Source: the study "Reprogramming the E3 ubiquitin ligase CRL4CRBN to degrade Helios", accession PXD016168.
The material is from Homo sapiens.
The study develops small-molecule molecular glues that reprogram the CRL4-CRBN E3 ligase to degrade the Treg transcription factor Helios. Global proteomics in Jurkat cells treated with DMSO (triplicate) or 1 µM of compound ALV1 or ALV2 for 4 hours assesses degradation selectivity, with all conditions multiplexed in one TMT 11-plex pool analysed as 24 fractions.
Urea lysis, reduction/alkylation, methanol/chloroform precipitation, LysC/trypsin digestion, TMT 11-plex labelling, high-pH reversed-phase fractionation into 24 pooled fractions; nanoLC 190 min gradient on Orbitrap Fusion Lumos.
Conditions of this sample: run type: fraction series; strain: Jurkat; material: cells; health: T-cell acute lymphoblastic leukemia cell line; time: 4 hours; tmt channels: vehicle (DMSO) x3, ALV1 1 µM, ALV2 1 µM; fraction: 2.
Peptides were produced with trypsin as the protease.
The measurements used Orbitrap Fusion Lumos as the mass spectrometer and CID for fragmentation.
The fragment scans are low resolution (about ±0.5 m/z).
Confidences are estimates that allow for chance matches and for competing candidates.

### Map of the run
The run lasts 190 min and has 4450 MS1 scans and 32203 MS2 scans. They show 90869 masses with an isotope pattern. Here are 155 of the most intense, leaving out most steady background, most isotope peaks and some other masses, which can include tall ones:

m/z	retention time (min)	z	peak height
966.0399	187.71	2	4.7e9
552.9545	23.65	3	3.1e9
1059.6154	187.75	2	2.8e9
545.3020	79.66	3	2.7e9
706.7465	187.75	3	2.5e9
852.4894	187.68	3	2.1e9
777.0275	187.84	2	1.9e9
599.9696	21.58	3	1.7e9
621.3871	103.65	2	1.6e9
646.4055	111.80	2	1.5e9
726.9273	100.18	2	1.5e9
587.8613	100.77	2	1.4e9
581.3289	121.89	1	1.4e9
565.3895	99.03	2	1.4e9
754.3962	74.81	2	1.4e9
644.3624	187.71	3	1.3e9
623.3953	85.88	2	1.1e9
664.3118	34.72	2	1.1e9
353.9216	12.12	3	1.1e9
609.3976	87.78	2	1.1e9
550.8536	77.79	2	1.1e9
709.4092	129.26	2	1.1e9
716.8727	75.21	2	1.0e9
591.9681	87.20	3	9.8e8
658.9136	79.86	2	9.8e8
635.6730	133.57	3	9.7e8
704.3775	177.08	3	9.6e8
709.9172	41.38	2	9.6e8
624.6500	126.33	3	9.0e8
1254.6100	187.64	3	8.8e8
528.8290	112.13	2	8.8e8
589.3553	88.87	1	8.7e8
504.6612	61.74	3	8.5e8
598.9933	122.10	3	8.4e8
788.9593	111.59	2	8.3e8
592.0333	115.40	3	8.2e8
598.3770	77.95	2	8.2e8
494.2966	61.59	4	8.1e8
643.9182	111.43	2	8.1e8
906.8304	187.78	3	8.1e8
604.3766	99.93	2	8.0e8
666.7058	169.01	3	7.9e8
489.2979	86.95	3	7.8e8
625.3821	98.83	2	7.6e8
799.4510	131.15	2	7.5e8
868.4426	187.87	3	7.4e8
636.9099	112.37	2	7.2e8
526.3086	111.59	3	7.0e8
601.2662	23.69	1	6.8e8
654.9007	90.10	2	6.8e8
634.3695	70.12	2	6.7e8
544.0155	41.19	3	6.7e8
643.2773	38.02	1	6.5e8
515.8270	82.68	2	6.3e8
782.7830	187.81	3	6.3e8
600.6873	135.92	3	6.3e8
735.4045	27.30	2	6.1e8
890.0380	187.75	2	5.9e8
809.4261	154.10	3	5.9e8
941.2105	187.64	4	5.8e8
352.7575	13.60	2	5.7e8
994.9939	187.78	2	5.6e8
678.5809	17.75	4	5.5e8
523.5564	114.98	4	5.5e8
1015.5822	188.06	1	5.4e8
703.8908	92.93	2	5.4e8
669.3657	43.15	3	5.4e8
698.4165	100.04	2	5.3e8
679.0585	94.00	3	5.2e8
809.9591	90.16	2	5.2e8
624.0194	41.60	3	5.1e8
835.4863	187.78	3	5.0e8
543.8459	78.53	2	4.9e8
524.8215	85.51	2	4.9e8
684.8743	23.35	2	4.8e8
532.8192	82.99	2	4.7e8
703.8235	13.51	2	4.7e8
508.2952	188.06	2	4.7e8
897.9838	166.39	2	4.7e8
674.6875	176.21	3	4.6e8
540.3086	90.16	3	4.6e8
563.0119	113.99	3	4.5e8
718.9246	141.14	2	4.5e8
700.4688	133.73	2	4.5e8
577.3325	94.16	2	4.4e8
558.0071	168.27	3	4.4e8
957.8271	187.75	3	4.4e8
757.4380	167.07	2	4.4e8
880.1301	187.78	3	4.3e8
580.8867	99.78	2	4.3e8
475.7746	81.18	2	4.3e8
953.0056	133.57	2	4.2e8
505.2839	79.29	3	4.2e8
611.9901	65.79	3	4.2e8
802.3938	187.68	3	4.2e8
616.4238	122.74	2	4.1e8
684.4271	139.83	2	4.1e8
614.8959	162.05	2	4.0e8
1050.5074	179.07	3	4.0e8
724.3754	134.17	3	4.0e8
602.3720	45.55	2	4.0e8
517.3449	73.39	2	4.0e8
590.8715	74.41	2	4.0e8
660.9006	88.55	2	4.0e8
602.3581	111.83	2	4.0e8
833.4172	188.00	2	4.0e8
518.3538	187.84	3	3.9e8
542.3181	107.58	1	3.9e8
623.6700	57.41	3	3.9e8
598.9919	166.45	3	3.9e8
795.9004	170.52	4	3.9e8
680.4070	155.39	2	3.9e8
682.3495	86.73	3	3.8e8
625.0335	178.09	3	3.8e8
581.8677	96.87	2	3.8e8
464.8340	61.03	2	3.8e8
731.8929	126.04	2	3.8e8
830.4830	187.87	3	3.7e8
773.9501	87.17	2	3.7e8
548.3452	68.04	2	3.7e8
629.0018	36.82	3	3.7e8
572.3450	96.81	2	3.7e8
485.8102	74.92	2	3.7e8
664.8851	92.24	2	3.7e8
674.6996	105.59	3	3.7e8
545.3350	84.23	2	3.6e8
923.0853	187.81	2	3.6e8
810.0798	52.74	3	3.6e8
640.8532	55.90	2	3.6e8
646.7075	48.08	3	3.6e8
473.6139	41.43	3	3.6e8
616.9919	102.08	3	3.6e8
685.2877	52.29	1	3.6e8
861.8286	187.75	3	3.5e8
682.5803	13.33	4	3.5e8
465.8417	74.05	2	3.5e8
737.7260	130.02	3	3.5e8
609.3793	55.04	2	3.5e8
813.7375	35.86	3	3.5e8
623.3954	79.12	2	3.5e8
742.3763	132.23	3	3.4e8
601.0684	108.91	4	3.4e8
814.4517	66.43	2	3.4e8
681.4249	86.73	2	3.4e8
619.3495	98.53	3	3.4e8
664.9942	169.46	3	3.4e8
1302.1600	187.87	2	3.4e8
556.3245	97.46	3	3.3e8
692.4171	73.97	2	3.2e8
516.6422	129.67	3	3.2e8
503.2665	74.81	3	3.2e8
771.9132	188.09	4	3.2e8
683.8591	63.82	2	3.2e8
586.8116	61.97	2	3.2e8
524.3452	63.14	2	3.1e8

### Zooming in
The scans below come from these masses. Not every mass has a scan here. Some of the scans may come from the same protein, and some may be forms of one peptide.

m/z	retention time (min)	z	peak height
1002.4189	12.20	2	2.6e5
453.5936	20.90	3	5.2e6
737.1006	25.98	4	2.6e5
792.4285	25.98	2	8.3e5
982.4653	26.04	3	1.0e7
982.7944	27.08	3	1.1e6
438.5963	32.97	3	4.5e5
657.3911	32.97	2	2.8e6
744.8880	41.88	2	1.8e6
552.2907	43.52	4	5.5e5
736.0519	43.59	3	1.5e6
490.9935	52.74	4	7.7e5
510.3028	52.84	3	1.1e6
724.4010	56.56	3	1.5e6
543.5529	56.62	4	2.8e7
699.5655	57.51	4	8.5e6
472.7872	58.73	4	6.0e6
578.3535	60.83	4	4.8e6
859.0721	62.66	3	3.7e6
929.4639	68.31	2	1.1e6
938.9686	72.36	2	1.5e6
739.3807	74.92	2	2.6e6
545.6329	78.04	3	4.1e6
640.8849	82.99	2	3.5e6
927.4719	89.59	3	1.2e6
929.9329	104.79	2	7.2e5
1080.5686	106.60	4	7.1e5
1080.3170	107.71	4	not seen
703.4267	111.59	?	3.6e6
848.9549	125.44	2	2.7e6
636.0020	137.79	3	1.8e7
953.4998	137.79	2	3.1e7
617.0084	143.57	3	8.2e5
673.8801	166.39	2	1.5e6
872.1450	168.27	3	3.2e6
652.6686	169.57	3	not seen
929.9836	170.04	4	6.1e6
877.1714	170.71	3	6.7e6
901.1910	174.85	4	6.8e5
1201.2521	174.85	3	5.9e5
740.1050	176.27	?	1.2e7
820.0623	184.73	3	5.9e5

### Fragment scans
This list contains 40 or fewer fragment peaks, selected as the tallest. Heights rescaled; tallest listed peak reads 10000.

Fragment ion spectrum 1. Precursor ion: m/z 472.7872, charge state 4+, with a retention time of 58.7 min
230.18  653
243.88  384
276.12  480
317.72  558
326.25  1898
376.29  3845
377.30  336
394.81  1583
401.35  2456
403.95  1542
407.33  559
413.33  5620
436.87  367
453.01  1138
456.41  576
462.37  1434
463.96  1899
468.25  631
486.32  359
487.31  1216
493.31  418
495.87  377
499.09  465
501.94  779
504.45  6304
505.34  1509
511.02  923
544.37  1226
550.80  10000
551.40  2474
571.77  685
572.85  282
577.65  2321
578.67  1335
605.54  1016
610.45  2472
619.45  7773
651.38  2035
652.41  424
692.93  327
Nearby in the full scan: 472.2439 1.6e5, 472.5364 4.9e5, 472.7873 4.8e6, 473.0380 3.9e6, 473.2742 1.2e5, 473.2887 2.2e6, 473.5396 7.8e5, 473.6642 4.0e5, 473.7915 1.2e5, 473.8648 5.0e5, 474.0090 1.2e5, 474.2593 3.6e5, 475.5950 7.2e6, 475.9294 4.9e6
Marked peaks:
ion	m/z
y3++	326.25
y1	376.29
y1 isotope	377.30
y4++	394.81
b3++	401.35
b7+++	413.33
b4++	436.87
y2-H2O	486.32
y2-NH3	487.31
b5++	493.31
y2	504.45
y2 isotope	505.34
y7++	544.37
b6++	550.80
b7-H2O++	610.45
b7++	619.45
y3 or y9++	651.38
b8++	692.93
Peptide: (tmt)-K(tmt)VDALDHFQK(tmt), firm, 99%
From: DNA nucleotidylexotransferase (DNTT, P04053)

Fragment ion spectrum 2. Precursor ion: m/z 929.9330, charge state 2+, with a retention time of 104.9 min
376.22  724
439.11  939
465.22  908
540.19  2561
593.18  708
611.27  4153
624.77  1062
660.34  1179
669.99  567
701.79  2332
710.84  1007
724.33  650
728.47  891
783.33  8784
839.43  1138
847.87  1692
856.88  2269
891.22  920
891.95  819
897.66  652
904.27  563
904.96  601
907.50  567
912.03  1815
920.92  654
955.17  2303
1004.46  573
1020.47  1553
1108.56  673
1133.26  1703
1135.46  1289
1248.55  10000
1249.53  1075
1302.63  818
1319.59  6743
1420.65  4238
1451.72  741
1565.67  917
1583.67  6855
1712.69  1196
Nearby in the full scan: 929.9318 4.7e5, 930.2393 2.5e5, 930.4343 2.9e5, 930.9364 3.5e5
Marked peaks:
ion	m/z
y3	439.11
y4	540.19
y5-H2O	593.18
y5	611.27
y6	724.33
y7	839.43
b6	891.22
prec-H2O++	920.92
b7	1020.47
b8	1135.46
b9	1248.55
b9 isotope	1249.53
b10	1319.59
b11	1420.65
b12-H2O	1565.67
b12	1583.67
b13	1712.69
Peptide: (tmt)-LSTC(cam)EAEDIATYEQ, firm, 99%
From: Small ribosomal subunit protein mS27 (MRPS27, Q92552)

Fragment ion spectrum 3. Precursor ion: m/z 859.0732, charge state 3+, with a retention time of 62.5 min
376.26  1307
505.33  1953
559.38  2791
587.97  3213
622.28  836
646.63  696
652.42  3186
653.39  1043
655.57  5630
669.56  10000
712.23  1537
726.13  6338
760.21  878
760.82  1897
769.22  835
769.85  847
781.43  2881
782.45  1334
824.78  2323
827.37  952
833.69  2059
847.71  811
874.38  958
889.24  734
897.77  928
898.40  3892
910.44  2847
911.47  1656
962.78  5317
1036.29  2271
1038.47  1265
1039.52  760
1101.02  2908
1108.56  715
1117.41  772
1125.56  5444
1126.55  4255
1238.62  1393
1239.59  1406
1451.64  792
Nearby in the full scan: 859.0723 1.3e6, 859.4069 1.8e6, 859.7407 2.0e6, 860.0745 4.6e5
Marked peaks:
ion	m/z
y1	376.26
y2	505.33
b7++	559.38
b8++	587.97
b3	622.28
y3	652.42
y3 isotope	653.39
b9++	669.56
b10++	726.13
b11-NH3++ or b11-H2O++	760.82
b11++	769.22
y4	781.43
y4 isotope	782.45
b12++	833.69
b5	874.38
b13++	897.77
y5	910.44
y5 isotope	911.47
b14++	962.78
b15++	1036.29
y6	1038.47
y6 isotope	1039.52
y7-NH3	1108.56
b7	1117.41
y7	1125.56
y7 isotope	1126.55
y8	1238.62
Peptide: (tmt)-NYDHDQDGYISQEEFEK(tmt), firm, 99%
From: RAS guanyl-releasing protein 1 (RASGRP1, O95267)

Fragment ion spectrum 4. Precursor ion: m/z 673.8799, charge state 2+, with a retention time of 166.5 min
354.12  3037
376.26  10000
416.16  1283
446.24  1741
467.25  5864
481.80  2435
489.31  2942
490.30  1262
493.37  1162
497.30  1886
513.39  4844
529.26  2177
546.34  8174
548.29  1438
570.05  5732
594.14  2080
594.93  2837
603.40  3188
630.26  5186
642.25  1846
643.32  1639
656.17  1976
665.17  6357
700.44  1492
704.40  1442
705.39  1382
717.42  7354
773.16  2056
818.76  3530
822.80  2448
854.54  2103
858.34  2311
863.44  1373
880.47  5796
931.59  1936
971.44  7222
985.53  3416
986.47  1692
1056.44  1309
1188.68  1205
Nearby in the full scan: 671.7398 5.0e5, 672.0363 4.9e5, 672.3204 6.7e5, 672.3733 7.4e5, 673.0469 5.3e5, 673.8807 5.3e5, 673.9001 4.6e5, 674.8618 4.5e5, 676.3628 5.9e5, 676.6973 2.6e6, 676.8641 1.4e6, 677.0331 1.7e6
Marked peaks:
ion	m/z
y1	376.26
b3	416.16
y2	489.31
y2 isotope	490.30
b4	529.26
y3	603.40
b5	630.26
prec-H2O++	665.17
y4-NH3	700.44
y4	717.42
b7	858.34
y6	931.59
b8	971.44
Peptide: (ac)-MELLTNNLK(tmt), firm, 98%
From: Olfactory receptor 4A15 (OR4A15, Q8NGL6)

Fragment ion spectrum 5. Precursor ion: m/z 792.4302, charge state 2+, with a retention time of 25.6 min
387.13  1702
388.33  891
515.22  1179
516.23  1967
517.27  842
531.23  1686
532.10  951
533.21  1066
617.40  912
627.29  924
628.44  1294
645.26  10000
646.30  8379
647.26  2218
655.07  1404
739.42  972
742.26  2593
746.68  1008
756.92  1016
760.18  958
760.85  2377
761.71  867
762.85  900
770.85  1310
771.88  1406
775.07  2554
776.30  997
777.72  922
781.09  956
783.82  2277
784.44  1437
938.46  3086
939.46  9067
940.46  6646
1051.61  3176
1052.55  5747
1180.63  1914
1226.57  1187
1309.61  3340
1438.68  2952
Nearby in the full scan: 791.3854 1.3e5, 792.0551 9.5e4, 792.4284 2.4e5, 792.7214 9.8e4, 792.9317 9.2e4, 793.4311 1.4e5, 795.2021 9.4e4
Marked peaks: no assignments
Peptide: unassigned

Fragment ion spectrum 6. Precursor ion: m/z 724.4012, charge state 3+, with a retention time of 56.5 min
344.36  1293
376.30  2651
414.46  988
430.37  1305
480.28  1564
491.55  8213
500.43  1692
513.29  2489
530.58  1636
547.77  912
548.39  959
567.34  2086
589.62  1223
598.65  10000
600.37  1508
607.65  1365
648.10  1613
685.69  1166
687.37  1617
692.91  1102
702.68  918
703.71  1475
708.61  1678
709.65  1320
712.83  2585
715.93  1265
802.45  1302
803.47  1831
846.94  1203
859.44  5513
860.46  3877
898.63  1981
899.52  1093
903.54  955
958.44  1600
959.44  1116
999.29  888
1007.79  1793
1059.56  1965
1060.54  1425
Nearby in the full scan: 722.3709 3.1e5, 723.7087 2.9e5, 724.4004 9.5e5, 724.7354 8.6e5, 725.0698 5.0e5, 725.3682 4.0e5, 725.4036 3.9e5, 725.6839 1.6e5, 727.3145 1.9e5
Marked peaks:
ion	m/z
y4++	344.36
y1	376.30
b5++	414.46
y6++	430.37
b2	480.28
b7++	500.43
y2	513.29
y8++	530.58
b8-H2O++	547.77
b3	567.34
y3	600.37
b9++	607.65
b10-H2O++	648.10
b11++	685.69
y4	687.37
y5	802.45
y14++	846.94
y6	859.44
y6 isotope	860.46
b15++ or b6	898.63
y7	958.44
y7 isotope	959.44
y8	1059.56
y8 isotope	1060.54
Peptide: (tmt)-HLSPYATLTVGDSSHK(tmt), firm, 99%
From: Extended synaptotagmin-1 (ESYT1, Q9BSJ8)

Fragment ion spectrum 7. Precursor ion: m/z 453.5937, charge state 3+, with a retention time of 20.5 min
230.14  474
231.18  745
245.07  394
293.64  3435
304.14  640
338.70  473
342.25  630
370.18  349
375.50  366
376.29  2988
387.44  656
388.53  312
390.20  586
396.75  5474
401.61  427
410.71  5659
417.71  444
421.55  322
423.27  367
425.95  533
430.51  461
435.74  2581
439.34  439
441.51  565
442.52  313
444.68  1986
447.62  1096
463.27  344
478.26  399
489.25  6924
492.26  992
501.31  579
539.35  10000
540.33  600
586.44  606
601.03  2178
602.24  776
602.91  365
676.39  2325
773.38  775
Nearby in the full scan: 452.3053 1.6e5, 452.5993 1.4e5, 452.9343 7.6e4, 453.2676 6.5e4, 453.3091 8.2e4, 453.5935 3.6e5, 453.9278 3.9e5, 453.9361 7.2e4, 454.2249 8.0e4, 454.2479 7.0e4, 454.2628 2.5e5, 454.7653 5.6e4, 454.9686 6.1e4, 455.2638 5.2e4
Marked peaks:
ion	m/z
b3++	293.64
y3++	338.70
b4++	342.25
y1	376.29
y4++	387.44
b1	390.20
b5++	410.71
y5++	435.74
prec-H2O+++	447.62
b2	489.25
b6++	492.26
y2	539.35
y2 isotope	540.33
b3	586.44
y3	676.39
y4	773.38
Peptide: (tmt)-C(cam)VPPHYK(tmt), firm, 99%
From: Mitochondrial import inner membrane translocase subunit Tim10 (TIMM10, P62072)

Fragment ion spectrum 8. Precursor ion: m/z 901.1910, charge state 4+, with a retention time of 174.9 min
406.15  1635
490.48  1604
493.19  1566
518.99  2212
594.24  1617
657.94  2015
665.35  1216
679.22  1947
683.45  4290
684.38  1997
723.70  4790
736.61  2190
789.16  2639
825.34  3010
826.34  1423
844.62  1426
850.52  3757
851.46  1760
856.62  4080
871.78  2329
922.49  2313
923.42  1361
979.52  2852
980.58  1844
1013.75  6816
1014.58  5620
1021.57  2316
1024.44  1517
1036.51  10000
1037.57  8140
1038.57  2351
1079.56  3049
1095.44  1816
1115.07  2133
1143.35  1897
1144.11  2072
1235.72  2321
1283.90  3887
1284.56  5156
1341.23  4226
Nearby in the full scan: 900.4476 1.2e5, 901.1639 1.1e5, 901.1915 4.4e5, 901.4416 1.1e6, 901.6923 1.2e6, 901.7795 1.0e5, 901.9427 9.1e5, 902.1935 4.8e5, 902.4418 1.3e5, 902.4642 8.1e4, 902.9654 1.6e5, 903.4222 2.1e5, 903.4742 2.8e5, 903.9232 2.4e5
Marked peaks:
ion	m/z
y4	406.15
b9++	490.48
y5	493.19
b10++	518.99
y6	594.24
y7 or b5-H2O	665.35
b5	683.45
b5 isotope	684.38
y8	825.34
y8 isotope	826.34
b8	922.49
b8 isotope	923.42
b9	979.52
b9 isotope	980.58
y19++	1013.75
y10	1024.44
b10	1036.51
b10 isotope	1037.57
y11	1095.44
y22++	1143.35
y25++	1283.90
Peptide: (tmt)-APGDLPAAGGPPSGAMPFYNPAQLAQAC(cam)ATSGSSR, good, 90%
From: Protein transport protein Sec16A (SEC16A, O15027)

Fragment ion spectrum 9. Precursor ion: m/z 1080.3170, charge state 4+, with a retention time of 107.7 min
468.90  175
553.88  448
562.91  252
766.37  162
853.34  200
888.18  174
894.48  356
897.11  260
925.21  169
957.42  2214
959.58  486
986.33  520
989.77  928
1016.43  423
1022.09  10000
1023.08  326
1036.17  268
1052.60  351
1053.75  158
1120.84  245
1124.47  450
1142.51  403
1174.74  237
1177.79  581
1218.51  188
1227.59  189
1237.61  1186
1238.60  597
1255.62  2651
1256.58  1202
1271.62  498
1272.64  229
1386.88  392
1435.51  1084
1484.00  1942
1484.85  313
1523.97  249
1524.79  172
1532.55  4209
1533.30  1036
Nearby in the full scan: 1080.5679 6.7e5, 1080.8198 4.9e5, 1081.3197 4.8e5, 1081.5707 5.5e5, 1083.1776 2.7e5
Marked peaks:
ion	m/z
b5	766.37
b6	853.34
y28+++	957.42
y9	959.58
y19++	986.33
y29+++	989.77
y30+++	1022.09
b9-H2O	1124.47
b9	1142.51
y23++	1177.79
b10	1255.62
b10 isotope	1256.58
y27++	1386.88
y28++	1435.51
y29++	1484.00
y30++	1532.55
Peptide: (tmt)-GQTSYSTTSLPPPPPSHPASQPPLPASHPSQPPVPSLPPR, good, 90%
From: FYN-binding protein 1 (FYB1, O15117)

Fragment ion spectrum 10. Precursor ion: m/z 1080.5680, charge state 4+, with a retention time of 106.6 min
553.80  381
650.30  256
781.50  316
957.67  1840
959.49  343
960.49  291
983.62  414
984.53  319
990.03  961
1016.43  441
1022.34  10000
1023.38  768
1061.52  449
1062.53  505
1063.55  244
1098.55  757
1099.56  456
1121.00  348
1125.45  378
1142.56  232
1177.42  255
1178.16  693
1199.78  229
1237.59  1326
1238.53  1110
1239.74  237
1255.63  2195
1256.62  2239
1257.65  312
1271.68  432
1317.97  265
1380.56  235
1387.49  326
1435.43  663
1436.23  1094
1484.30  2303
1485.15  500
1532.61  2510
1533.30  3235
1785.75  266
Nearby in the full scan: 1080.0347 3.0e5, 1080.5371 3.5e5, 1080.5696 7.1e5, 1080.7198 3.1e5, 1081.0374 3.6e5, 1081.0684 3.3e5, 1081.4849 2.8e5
Marked peaks:
ion	m/z
y28+++	957.67
y9	959.49
y30+++	1022.34
b9-NH3	1125.45
b9	1142.56
b10	1255.63
y28++	1435.43
y30++	1532.61
Peptide: (tmt)-GQTSYSTTSLPPPPPSHPASQPPLPASHPSQPPVPSLPPR at M+1, tentative, 55%
From: FYN-binding protein 1 (FYB1, O15117), if the peptide is right

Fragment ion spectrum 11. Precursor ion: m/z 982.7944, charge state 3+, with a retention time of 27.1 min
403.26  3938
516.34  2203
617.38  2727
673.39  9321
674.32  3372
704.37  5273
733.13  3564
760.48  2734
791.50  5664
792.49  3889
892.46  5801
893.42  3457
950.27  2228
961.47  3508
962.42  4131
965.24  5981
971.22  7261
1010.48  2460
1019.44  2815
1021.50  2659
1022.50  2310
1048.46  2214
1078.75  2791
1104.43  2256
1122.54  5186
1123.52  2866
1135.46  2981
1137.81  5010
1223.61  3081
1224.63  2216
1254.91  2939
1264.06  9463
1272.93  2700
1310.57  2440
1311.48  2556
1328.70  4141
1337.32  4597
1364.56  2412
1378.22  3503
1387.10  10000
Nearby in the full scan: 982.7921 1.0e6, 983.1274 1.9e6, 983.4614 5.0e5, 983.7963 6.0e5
Marked peaks:
ion	m/z
y3	403.26
y4	516.34
y5	617.38
b4	673.39
b4 isotope	674.32
y6	704.37
b5	760.48
y7	791.50
y8	892.46
y8 isotope	893.42
y18++	950.27
b7	961.47
b18-H2O++ or b18-NH3++	1019.44
y9	1021.50
b8	1048.46
b19++	1078.75
y10	1122.54
y10 isotope	1123.52
b9	1135.46
y22++	1137.81
y11	1223.61
y11 isotope	1224.63
b23++	1272.93
y12	1310.57
b24++	1337.32
b11	1364.56
b25++	1387.10
Peptide: (tmt)-NETVSSNSSNN(deam)TGNSTTETSSTLEVR, tentative, 45% or (tmt)-NETVSSNSSN(deam)NTGNSTTETSSTLEVR, speculative, 35% or (tmt)-NETVSSNSSNNTGN(deam)STTETSSTLEVR, speculative, 15%
Too few site-determining ions to place the modification firmly.
From: Spermatid perinuclear RNA-binding protein (STRBP, Q96SI9)

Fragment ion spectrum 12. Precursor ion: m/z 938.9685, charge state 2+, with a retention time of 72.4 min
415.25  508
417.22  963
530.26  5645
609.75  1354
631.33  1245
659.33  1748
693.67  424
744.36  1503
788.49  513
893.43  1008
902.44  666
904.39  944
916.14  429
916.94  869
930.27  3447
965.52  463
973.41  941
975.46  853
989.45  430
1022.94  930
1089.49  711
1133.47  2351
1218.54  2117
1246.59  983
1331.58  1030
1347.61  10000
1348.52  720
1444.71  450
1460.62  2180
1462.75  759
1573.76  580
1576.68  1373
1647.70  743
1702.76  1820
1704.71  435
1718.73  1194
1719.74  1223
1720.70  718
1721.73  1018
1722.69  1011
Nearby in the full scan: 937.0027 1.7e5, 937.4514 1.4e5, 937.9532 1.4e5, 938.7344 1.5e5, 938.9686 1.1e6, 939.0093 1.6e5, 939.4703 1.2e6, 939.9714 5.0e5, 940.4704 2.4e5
Marked peaks:
ion	m/z
b2	415.25
y3	417.22
b3	530.26
b4	631.33
y5	659.33
b5	744.36
y6	788.49
y7	902.44
b6	904.39
prec-H2O++	930.27
y8	973.41
b7	975.46
b8	1089.49
y9	1133.47
b9	1218.54
y10	1246.59
b10	1331.58
y11	1347.61
y11 isotope	1348.52
y12-H2O	1444.71
b11	1460.62
y12	1462.75
b12	1573.76
y13	1576.68
b13	1702.76
Peptide: (tmt)-ANDTIC(cam)ANELEIER, firm, 99%
From: Centrosomal protein of 63 kDa (CEP63, Q96MT8)

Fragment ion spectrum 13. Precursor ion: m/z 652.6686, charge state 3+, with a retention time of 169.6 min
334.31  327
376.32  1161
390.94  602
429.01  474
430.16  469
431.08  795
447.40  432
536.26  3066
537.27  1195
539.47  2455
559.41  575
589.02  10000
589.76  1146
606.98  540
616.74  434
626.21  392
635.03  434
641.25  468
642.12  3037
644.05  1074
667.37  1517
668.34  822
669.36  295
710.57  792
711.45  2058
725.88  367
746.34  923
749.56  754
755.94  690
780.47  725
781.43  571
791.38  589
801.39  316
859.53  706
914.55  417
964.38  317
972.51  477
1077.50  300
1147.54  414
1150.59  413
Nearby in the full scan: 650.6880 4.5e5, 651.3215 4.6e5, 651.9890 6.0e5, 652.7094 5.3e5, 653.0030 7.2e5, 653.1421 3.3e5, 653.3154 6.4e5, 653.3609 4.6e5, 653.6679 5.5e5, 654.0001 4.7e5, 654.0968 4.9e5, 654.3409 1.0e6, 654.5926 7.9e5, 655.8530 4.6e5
Marked peaks:
ion	m/z
y3++	334.31
y1	376.32
y2	536.26
y2 isotope	537.27
b7++	539.47
b8++	589.02
y3	667.37
y3 isotope	668.34
y4	780.47
b6	964.38
b7	1077.50
Peptide: (tmt)-DDM(ox)DLELVLMC(cam)K(tmt), firm, 99%
From: Spermatid perinuclear RNA-binding protein (STRBP, Q96SI9)

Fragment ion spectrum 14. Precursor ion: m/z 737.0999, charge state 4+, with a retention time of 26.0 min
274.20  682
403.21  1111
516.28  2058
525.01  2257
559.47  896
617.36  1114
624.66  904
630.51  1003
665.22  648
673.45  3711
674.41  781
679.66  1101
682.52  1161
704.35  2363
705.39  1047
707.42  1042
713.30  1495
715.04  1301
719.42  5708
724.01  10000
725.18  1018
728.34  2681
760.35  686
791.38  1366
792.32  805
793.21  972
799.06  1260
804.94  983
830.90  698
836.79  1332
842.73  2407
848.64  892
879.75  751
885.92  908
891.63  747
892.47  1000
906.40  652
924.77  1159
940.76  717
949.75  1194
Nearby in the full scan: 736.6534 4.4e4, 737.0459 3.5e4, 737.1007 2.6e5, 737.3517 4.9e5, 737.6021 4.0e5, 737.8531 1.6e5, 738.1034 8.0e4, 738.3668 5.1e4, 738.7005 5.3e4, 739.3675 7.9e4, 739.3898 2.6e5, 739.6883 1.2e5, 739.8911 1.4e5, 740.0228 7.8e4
Marked peaks:
ion	m/z
y2	274.20
y3	403.21
y4	516.28
y5	617.36
b4	673.45
b4 isotope	674.41
y6	704.35
y6 isotope	705.39
y13++	713.30
b5	760.35
y7	791.38
y7 isotope	792.32
y8	892.47
y17++	906.40
y18++	949.75
Peptide: (tmt)-NETVSSNSSNNTGNSTTETSSTLEVR, firm, 99%
From: Spermatid perinuclear RNA-binding protein (STRBP, Q96SI9)

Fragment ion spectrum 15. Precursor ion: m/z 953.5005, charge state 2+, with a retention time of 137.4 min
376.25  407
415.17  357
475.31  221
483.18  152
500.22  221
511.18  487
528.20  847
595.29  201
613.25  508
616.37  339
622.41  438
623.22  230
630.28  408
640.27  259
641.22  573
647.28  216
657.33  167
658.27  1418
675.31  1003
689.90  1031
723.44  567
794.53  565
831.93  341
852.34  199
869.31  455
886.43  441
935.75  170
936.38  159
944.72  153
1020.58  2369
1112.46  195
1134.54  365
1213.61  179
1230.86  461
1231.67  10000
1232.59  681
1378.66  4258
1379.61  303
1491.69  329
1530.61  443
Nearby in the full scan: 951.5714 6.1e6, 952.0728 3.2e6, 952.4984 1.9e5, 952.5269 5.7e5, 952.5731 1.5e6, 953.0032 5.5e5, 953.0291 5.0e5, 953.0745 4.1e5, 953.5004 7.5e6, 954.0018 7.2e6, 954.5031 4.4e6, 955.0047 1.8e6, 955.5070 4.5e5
Marked peaks:
ion	m/z
y1	376.25
b4	415.17
y2	475.31
a5	500.22
b5-NH3	511.18
b5	528.20
y9++	616.37
y3	622.41
y3 isotope	623.22
a6	647.28
b6-H2O	657.33
b6-NH3	658.27
b6	675.31
y10++	689.90
y4	723.44
y5	794.53
y13++	831.93
b8-NH3	869.31
b8	886.43
y7	1020.58
b10	1112.46
y8	1134.54
y9-H2O	1213.61
y9	1231.67
y9 isotope	1232.59
y10	1378.66
y10 isotope	1379.61
y11	1491.69
b14	1530.61
Peptide: NEGNIFPNPEATFVK(tmt), firm, 99%
From: FACT complex subunit SPT16 (SUPT16H, Q9Y5B9)

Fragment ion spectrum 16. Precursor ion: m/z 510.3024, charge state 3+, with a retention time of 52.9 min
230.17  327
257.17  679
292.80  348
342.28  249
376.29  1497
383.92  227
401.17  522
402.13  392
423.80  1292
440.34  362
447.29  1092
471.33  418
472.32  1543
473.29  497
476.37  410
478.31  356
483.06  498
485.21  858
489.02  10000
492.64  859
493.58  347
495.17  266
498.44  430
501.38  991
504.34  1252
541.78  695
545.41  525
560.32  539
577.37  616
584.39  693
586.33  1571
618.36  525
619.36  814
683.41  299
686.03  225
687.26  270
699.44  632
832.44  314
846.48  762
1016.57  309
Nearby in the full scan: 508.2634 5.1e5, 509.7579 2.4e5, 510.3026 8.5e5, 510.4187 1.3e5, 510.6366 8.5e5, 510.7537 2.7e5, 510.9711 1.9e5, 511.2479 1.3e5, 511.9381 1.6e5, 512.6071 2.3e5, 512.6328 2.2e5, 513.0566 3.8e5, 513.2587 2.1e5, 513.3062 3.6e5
Marked peaks:
ion	m/z
y2++	257.17
y3++	292.80
y4++	342.28
y1	376.29
b5++	423.80
b2	471.33
y6++	472.32
prec-H2O+++	504.34
y3	584.39
b3 or y8++	586.33
y4	683.41
b4	699.44
b5	846.48
b7	1016.57
Peptide: (tmt)-QIDIM(ox)VAHK(tmt), firm, 99%
From: Centrosomal protein of 63 kDa (CEP63, Q96MT8)

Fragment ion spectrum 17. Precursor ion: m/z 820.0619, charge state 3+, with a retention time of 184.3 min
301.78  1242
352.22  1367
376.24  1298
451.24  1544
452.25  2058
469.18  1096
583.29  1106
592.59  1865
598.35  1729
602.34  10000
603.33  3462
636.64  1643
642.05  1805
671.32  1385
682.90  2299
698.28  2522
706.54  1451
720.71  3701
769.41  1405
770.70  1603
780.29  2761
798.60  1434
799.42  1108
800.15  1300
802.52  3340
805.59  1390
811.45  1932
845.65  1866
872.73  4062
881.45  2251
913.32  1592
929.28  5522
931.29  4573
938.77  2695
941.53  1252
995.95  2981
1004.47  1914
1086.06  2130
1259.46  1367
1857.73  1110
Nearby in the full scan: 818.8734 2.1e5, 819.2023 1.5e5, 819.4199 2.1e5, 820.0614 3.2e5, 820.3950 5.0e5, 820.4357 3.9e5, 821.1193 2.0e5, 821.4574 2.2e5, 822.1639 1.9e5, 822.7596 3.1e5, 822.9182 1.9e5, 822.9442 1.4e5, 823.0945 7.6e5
Marked peaks:
ion	m/z
y3	452.25
y4	583.29
b9++	592.59
b10++	642.05
y5	698.28
b11++	706.54
y6	769.41
b12++	780.29
b13++	845.65
b15-H2O++	929.28
b15++	938.77
b7	941.53
b16++	1004.47
Peptide: (tmt)-AQQLAAELEVEM(ox)MADMYNR, fair, 75% or (tmt)-AQQLAAELEVEMM(ox)ADMYNR, speculative, 15%
Too few site-determining ions to place the modification firmly.
From: Mitochondrial import inner membrane translocase subunit Tim10 (TIMM10, P62072)

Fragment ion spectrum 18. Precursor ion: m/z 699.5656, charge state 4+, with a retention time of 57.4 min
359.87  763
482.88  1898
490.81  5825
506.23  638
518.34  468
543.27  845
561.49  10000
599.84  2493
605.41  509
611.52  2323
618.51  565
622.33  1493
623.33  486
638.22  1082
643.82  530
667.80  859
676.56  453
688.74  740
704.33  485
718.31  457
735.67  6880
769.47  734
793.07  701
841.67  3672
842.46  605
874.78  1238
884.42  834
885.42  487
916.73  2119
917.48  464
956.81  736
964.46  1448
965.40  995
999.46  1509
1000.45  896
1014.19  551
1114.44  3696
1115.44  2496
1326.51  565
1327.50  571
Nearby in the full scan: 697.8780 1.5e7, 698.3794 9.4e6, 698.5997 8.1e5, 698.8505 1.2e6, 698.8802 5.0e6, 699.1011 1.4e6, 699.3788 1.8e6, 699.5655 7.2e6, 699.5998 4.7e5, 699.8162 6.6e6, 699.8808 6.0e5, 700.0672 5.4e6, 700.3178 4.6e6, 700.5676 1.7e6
Marked peaks:
ion	m/z
y8++	482.88
y12+++	490.81
y4	518.34
y14+++	561.49
y15+++	599.84
b14+++	611.52
y10++	618.51
b4	622.33
b4 isotope	623.33
y17+++	676.56
y6	704.33
y12++	735.67
b5	769.47
y13++	793.07
y14++	841.67
b21+++	874.78
b6	884.42
b6 isotope	885.42
b14++	916.73
y8	964.46
y8 isotope	965.40
b7	999.46
b7 isotope	1000.45
y17++	1014.19
b8	1114.44
b8 isotope	1115.44
b10	1326.51
b10 isotope	1327.50
Peptide: (tmt)-FTGSFDDDPDPHRDPYGEEVDR, firm, 99%
From: Protein transport protein Sec16A (SEC16A, O15027)

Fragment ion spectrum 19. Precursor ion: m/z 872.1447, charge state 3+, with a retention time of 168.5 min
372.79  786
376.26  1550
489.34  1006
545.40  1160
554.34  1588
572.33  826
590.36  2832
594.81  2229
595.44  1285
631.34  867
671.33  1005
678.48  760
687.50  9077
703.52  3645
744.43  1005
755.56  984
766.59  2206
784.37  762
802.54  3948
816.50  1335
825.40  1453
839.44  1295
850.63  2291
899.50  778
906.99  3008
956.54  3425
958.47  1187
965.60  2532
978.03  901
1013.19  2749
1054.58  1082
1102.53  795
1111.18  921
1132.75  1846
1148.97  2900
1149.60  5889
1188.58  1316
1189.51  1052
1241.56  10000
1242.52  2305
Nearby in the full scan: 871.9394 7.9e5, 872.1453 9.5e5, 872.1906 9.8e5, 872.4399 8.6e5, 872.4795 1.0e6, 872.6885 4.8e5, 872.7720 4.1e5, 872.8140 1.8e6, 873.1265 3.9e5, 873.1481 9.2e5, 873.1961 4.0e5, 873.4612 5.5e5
Marked peaks:
ion	m/z
y1	376.26
y2	489.34
y3-H2O	572.33
y3	590.36
y8++	595.44
y10-H2O++	678.48
y10++	687.50
y4	703.52
y5	802.54
b12-H2O++	816.50
b12++	825.40
b5	899.50
b13++	906.99
b14++	956.54
y6	965.60
b15++	1013.19
b16-H2O++	1054.58
b17-H2O++	1111.18
b8	1241.56
b8 isotope	1242.52
Peptide: (tmt)-YYTIENLDPSSHYVITLK(tmt), firm, 99%
From: Neogenin (NEO1, Q92859)

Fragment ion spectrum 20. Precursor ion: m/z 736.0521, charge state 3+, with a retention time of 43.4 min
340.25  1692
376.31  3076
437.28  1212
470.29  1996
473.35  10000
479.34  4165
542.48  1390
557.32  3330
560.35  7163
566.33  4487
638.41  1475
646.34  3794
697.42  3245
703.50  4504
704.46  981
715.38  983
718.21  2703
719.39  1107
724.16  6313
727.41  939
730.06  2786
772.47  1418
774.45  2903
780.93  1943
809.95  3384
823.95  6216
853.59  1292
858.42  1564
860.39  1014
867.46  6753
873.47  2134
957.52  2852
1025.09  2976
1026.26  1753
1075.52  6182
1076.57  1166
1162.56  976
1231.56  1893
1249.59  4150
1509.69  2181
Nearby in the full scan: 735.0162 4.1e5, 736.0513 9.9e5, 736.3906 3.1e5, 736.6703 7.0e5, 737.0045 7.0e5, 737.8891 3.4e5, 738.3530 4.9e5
Marked peaks:
ion	m/z
y1	376.31
b6++	437.28
y2	473.35
y6++	479.34
y8-H2O++	557.32
y3	560.35
y8++	566.33
b4	646.34
y4	697.42
prec-H2O+++	730.06
b5	774.45
y12++	780.93
b13++	823.95
b14-H2O++	858.42
y5	860.39
b14++	867.46
b6	873.47
y6	957.52
b8	1075.52
b8 isotope	1076.57
b9	1162.56
b10-H2O	1231.56
b10	1249.59
b12	1509.69
Peptide: (tmt)-SITDQVSDSSPYHSPK(tmt), firm, 99%
From: Paired box protein Pax-9 (PAX9, P55771)

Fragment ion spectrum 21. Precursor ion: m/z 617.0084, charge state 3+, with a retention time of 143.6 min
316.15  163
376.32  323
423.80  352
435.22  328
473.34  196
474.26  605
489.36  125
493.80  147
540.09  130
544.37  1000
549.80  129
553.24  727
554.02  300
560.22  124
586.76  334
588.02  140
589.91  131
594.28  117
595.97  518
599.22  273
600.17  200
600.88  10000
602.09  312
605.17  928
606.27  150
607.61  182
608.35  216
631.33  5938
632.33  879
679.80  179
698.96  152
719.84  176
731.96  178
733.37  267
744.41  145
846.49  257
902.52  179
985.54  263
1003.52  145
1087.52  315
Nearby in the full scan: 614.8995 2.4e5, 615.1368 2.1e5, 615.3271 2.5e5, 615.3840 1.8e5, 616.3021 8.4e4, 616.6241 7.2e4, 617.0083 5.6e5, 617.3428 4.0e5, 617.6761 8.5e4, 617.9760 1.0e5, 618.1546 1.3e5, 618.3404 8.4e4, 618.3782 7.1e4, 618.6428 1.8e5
Marked peaks:
ion	m/z
y3	435.22
b6++	474.26
b8-H2O++	544.37
b8++	553.24
b9-H2O++	600.88
y5	631.33
y5 isotope	632.33
b4	733.37
b5	846.49
y8	902.52
y9-H2O	985.54
y9	1003.52
b8-H2O	1087.52
Peptide: (tmt)-ELM(ox)NLTGTIPVPYR, good, 90%
From: Tumor susceptibility gene 101 protein (TSG101, Q99816)

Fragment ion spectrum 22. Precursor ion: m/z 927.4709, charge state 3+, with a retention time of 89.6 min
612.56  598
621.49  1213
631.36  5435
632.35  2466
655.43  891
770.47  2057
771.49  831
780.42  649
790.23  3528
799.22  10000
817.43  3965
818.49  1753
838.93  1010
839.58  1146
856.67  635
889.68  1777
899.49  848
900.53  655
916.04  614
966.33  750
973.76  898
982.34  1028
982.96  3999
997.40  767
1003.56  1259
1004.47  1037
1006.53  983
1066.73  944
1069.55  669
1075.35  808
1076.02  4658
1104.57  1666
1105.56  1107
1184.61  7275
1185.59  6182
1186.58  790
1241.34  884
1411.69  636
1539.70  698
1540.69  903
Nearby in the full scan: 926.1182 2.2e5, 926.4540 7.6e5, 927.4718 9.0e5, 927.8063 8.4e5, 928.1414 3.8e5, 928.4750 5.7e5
Marked peaks:
ion	m/z
y10++	621.49
y4	631.36
y4 isotope	632.35
b5	655.43
b6	770.47
b6 isotope	771.49
y20+++	780.42
y13++	799.22
y6	817.43
y6 isotope	818.49
b14++	838.93
y14++	856.67
b15++	889.68
b7	899.49
b16-H2O++	916.04
b17-H2O++	973.76
b17++	982.96
y8	1003.56
b19-H2O++	1066.73
b9	1069.55
b19++	1075.35
y9	1104.57
y9 isotope	1105.56
b10	1184.61
b10 isotope	1185.59
b13	1539.70
Peptide: (tmt)-AAALVDEGLDPEEHTADGEPSAK(tmt), good, 90%
From: Teashirt homolog 3 (TSHZ3, Q63HK5)

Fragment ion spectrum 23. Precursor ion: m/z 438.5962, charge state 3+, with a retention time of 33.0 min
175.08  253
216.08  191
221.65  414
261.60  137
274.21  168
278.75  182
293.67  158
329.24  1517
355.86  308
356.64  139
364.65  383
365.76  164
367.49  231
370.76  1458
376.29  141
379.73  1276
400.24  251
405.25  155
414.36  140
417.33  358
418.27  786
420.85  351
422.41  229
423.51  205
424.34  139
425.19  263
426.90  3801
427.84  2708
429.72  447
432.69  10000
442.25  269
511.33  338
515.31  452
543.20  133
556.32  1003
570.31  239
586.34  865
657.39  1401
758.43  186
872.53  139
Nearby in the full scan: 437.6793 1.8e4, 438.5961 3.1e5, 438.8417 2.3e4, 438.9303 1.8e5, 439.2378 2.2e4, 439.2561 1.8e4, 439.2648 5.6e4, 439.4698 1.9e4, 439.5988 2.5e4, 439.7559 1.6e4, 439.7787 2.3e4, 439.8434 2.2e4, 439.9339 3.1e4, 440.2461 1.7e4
Marked peaks:
ion	m/z
y1	175.08
y4++	221.65
y2	274.21
y6++ or b5++	329.24
y7-H2O++	355.86
y7++	364.65
b6-H2O++	370.76
b6++	379.73
y8++	400.24
y4-NH3	425.19
prec-H2O+++	432.69
y4	442.25
b3	515.31
y5	556.32
b10++	570.31
b4	586.34
y6 or b5	657.39
b6	758.43
b7	872.53
Peptide: (tmt)-TALAATNPAVR, firm, 99%
From: Cytoskeleton-associated protein 5 (CKAP5, Q14008)

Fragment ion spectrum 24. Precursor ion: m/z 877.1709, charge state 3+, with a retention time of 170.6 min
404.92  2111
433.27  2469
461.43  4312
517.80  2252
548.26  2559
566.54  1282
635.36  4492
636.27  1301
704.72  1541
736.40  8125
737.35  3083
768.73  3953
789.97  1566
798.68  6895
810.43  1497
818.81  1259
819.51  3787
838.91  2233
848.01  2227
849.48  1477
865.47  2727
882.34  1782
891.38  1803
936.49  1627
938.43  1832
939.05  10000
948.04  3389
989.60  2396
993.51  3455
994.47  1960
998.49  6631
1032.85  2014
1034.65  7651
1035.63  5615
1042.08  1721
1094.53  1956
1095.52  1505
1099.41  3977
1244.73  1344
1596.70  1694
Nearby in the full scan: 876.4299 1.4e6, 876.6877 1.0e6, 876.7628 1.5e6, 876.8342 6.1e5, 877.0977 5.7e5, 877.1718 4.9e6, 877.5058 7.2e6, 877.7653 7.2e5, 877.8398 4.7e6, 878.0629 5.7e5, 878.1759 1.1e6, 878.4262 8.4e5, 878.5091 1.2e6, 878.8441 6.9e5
Marked peaks:
ion	m/z
b5++	404.92
y2	433.27
b6++	461.43
b7++	517.80
y3	548.26
b8++	566.54
y4	635.36
y4 isotope	636.27
b10++	704.72
y5	736.40
y5 isotope	737.35
b11++	768.73
y13++	798.68
b12-NH3++ or b12-H2O++	810.43
b12++	818.81
b13-NH3++ or b13-H2O++	838.91
y6	849.48
b14++	891.38
y7	936.49
b15-H2O++	938.43
b15++	948.04
y8	993.51
y8 isotope	994.47
b16++	998.49
b7	1034.65
b7 isotope	1035.63
b17++	1042.08
y9	1094.53
y9 isotope	1095.52
b18++	1099.41
b9	1244.73
Peptide: (tmt)-LHSLQLLPIYQTGSLTSDGK(tmt), firm, 99%
From: BLOC-2 complex member HPS3 (HPS3, Q969F9)

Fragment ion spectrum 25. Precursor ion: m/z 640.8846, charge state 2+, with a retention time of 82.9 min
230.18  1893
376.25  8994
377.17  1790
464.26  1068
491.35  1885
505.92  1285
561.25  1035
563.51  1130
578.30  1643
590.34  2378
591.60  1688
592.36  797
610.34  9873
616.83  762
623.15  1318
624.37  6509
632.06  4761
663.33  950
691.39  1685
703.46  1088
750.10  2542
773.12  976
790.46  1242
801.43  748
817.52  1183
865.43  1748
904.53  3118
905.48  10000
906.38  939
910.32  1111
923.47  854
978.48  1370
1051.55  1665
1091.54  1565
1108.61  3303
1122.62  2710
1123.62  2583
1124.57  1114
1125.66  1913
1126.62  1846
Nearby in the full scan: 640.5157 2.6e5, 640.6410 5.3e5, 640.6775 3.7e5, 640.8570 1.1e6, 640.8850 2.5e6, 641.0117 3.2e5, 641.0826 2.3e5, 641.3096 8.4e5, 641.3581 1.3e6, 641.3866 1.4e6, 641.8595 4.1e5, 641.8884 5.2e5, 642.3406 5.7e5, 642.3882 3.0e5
Marked peaks:
ion	m/z
y1	376.25
b2	464.26
y2	491.35
b3-NH3	561.25
b3	578.30
y3	590.34
prec-H2O++	632.06
b4	691.39
y4	703.46
b5	790.46
y5	817.52
y6	904.53
b6	905.48
b6 isotope	906.38
Peptide: (tmt)-FSNIVDK(tmt), firm, 99%
From: M-phase inducer phosphatase 2 (CDC25B, P30305)

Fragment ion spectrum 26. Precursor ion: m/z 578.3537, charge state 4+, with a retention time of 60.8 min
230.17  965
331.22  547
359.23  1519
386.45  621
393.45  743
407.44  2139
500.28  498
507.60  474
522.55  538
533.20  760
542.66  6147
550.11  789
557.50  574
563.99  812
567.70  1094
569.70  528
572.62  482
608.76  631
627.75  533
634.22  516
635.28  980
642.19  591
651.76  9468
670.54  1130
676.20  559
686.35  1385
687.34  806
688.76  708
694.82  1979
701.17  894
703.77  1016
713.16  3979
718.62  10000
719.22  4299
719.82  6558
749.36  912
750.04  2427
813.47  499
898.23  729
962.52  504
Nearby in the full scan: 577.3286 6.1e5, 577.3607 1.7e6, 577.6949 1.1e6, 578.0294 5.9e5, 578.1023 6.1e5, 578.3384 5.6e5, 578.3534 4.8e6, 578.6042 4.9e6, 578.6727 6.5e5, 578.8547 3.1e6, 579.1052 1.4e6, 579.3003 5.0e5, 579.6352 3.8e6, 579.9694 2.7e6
Marked peaks:
ion	m/z
a1	331.22
b1	359.23
y9+++	386.45
b3++	407.44
y8++	522.55
b8+++	542.66
y7	686.35
y7 isotope	687.34
y11++	701.17
b14+++	713.16
y12++	749.36
b3	813.47
Peptide: (tmt)-EPK(tmt)PPFLK(tmt)PTGAGQR, firm, 99%
From: FYN-binding protein 1 (FYB1, O15117)

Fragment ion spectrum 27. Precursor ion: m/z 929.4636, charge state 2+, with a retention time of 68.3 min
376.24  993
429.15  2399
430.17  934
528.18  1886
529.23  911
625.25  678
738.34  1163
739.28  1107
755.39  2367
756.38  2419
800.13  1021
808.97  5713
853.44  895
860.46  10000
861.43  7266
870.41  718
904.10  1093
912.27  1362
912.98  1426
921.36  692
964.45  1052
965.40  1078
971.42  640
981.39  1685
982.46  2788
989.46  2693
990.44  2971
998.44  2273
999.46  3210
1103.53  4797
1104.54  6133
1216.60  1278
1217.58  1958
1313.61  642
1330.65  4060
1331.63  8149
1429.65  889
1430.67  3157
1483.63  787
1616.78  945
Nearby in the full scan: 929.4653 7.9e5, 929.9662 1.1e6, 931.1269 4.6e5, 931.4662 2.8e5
Marked peaks:
ion	m/z
y1	376.24
b3	429.15
b3 isotope	430.17
b4	528.18
b5-NH3	625.25
b6-NH3	738.34
b6	755.39
y5	860.46
prec-NH3++	921.36
y6-H2O	971.42
b8-NH3	981.39
y6	989.46
b8	998.44
y7	1103.53
y8	1216.60
y9-NH3	1313.61
y9	1330.65
y10	1429.65
Peptide: NQWVNLNEPEEEK(tmt), firm, 99%
From: Protein transport protein Sec16A (SEC16A, O15027)

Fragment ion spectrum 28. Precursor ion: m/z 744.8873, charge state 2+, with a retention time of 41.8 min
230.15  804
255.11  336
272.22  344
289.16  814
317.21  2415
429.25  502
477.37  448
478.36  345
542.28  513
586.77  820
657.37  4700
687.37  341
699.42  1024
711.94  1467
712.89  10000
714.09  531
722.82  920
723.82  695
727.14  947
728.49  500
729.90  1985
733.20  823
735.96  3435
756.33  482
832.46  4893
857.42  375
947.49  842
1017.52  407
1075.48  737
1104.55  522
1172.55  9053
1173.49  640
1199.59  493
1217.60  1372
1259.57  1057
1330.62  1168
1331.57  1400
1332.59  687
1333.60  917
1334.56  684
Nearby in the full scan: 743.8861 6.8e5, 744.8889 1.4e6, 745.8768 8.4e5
Marked peaks:
ion	m/z
y2-NH3	255.11
y2	272.22
a1	289.16
b1	317.21
b4	542.28
y11++	586.77
b5	657.37
a6	728.49
y6	733.20
prec-H2O++	735.96
b6	756.33
y7	832.46
b7	857.42
y8	947.49
b8	1017.52
y10	1075.48
b9	1104.55
y11	1172.55
y11 isotope	1173.49
b10-H2O	1199.59
b10	1217.60
Peptide: (tmt)-SPGADVTC(cam)SLPR, firm, 99%
From: Autophagy-related protein 2 homolog B (ATG2B, Q96BY7)

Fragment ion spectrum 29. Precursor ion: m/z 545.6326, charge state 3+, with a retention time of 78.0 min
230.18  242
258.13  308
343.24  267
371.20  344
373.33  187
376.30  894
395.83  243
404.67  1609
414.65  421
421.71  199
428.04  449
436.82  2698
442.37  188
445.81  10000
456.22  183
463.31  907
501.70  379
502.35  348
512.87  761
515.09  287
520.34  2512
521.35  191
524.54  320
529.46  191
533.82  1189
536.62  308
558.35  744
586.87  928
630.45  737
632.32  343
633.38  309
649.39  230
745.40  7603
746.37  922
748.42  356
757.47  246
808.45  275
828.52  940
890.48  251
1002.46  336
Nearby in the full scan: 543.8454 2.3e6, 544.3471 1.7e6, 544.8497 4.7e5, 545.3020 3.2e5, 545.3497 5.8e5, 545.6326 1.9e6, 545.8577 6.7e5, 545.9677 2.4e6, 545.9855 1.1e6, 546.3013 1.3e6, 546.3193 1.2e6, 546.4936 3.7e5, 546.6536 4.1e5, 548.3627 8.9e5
Marked peaks:
ion	m/z
y1	376.30
y6-H2O++	436.82
y6++	445.81
y2	463.31
b7++	501.70
y3	520.34
y3 isotope	521.35
b10++	630.45
b4	632.32
b5	745.40
b5 isotope	746.37
y6	890.48
b7	1002.46
Peptide: (tmt)-DTEGIPC(cam)LGSK(tmt), firm, 99%
From: DNA nucleotidylexotransferase (DNTT, P04053)

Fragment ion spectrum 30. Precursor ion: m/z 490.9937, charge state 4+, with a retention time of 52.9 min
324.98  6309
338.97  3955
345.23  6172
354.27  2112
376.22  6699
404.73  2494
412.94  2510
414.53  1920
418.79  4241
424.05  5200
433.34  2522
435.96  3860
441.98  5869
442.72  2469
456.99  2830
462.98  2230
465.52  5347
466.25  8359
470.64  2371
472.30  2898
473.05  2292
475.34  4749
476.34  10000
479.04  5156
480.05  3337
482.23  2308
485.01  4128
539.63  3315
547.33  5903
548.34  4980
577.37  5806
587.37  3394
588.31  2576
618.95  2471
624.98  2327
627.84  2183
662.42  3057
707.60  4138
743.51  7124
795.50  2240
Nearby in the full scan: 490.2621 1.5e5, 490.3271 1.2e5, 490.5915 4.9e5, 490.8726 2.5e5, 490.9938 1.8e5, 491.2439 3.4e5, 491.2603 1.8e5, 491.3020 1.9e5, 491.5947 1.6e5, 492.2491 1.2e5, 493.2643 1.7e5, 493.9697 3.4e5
Marked peaks:
ion	m/z
y3	345.23
y6++	354.27
y7++	404.73
b5++	456.99
y4	476.34
y5	547.33
b8++	577.37
b9-H2O++	618.95
b9++	627.84
y6 or b10++	707.60
b11++	743.51
Peptide: (tmt)-NHM(ox)HFGAITC(cam)AMGIR, firm, 99%
From: FACT complex subunit SPT16 (SUPT16H, Q9Y5B9)

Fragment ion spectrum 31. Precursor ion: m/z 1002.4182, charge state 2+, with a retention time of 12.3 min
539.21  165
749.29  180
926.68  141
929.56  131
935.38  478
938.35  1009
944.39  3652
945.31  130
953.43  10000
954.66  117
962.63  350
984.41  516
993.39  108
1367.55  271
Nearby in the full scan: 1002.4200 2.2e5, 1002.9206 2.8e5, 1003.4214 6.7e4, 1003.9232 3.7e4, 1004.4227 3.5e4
Marked peaks:
ion	m/z
y5	539.21
b5	749.29
prec-H3PO4++	953.43
b13-H3PO4	1367.55
Peptide: (tmt)-NQGGYGGSSSSSS(ph)YGSGR, speculative, 10% or (tmt)-NQGGYGGSS(ph)SSSSYGSGR, speculative, 10% or (tmt)-NQGGYGGS(ph)SSSSSYGSGR, speculative, 10% or (tmt)-NQGGYGGSSSS(ph)SSYGSGR, speculative, 10%
Too few site-determining ions to place the modification firmly.
From: Heterogeneous nuclear ribonucleoprotein A1 (HNRNPA1, P09651) (or a close relative), if the peptide is right

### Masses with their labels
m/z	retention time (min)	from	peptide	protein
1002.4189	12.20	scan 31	(tmt)-NQGGYGGSSSSSS(ph)YGSGR (only a guess)	HNRNPA1 (or a close relative), if the peptide is right
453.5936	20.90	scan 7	(tmt)-C(cam)VPPHYK(tmt)	TIMM10
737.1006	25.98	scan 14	(tmt)-NETVSSNSSNNTGNSTTETSSTLEVR	STRBP
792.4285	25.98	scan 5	unknown	-
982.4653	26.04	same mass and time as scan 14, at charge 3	(tmt)-NETVSSNSSNNTGNSTTETSSTLEVR	STRBP
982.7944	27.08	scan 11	(tmt)-NETVSSNSSNN(deam)TGNSTTETSSTLEVR (site uncertain)	STRBP
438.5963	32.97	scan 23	(tmt)-TALAATNPAVR	CKAP5
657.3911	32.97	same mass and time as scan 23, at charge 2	(tmt)-TALAATNPAVR	CKAP5
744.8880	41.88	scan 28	(tmt)-SPGADVTC(cam)SLPR	ATG2B
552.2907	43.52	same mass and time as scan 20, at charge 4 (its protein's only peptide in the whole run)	(tmt)-SITDQVSDSSPYHSPK(tmt)	PAX9 (rests on one peptide)
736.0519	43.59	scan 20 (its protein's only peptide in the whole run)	(tmt)-SITDQVSDSSPYHSPK(tmt)	PAX9 (rests on one peptide)
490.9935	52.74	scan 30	(tmt)-NHM(ox)HFGAITC(cam)AMGIR	SUPT16H
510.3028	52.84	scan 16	(tmt)-QIDIM(ox)VAHK(tmt)	CEP63
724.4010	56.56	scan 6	(tmt)-HLSPYATLTVGDSSHK(tmt)	ESYT1
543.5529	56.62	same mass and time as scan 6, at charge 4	(tmt)-HLSPYATLTVGDSSHK(tmt)	ESYT1
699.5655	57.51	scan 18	(tmt)-FTGSFDDDPDPHRDPYGEEVDR	SEC16A
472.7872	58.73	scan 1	(tmt)-K(tmt)VDALDHFQK(tmt)	DNTT
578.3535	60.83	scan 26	(tmt)-EPK(tmt)PPFLK(tmt)PTGAGQR	FYB1
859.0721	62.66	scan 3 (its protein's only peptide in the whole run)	(tmt)-NYDHDQDGYISQEEFEK(tmt)	RASGRP1 (rests on one peptide)
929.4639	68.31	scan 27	NQWVNLNEPEEEK(tmt)	SEC16A
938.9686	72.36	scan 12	(tmt)-ANDTIC(cam)ANELEIER	CEP63
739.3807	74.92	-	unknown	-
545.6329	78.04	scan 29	(tmt)-DTEGIPC(cam)LGSK(tmt)	DNTT
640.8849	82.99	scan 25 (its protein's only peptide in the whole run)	(tmt)-FSNIVDK(tmt)	CDC25B (rests on one peptide)
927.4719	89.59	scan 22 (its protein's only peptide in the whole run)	(tmt)-AAALVDEGLDPEEHTADGEPSAK(tmt)	TSHZ3 (rests on one peptide)
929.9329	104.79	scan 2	(tmt)-LSTC(cam)EAEDIATYEQ	MRPS27
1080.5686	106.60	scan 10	(tmt)-GQTSYSTTSLPPPPPSHPASQPPLPASHPSQPPVPSLPPR at M+1 (uncertain)	FYB1, if the peptide is right
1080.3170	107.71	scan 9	(tmt)-GQTSYSTTSLPPPPPSHPASQPPLPASHPSQPPVPSLPPR	FYB1
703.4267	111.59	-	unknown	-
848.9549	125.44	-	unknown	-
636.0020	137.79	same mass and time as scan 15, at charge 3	NEGNIFPNPEATFVK(tmt)	SUPT16H
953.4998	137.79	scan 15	NEGNIFPNPEATFVK(tmt)	SUPT16H
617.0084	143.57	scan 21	(tmt)-ELM(ox)NLTGTIPVPYR	TSG101
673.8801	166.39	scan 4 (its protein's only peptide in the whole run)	(ac)-MELLTNNLK(tmt)	OR4A15 (rests on one peptide)
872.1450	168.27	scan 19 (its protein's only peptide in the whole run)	(tmt)-YYTIENLDPSSHYVITLK(tmt)	NEO1 (rests on one peptide)
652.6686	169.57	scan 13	(tmt)-DDM(ox)DLELVLMC(cam)K(tmt)	STRBP
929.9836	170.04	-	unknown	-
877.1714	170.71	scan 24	(tmt)-LHSLQLLPIYQTGSLTSDGK(tmt)	HPS3
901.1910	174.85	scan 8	(tmt)-APGDLPAAGGPPSGAMPFYNPAQLAQAC(cam)ATSGSSR	SEC16A
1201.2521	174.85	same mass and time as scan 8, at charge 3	(tmt)-APGDLPAAGGPPSGAMPFYNPAQLAQAC(cam)ATSGSSR	SEC16A
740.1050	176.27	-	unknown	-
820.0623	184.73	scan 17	(tmt)-AQQLAAELEVEM(ox)MADMYNR (site uncertain)	TIMM10

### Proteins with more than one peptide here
- Scans 1 and 29: 2 peptides of DNA nucleotidylexotransferase (DNTT, P04053). These scans cover residues 210-220 and 393-402 of its 509 residues.
- Scans 7 and 17: 2 peptides of Mitochondrial import inner membrane translocase subunit Tim10 (TIMM10, P62072). These scans cover residues 6-24 and 33-39 of its 90 residues.
- Scans 8, 18 and 27: 3 peptides of Protein transport protein Sec16A (SEC16A, O15027). These scans cover residues 1324-1345, 2138-2150 and 2310-2344 of its 2357 residues.
- Scans 9 and 26: 2 peptides of FYN-binding protein 1 (FYB1, O15117). These scans cover residues 77-91 and 383-422 of its 783 residues. Scan 10 may belong here too.
- Scans 11, 13 and 14: 2 peptides of Spermatid perinuclear RNA-binding protein (STRBP, Q96SI9). These scans cover residues 99-110 and 476-501 of its 672 residues.
- Scans 12 and 16: 2 peptides of Centrosomal protein of 63 kDa (CEP63, Q96MT8). These scans cover residues 31-39 and 216-229 of its 703 residues.
- Scans 15 and 30: 2 peptides of FACT complex subunit SPT16 (SUPT16H, Q9Y5B9). These scans cover residues 264-278 and 582-596 of its 1047 residues.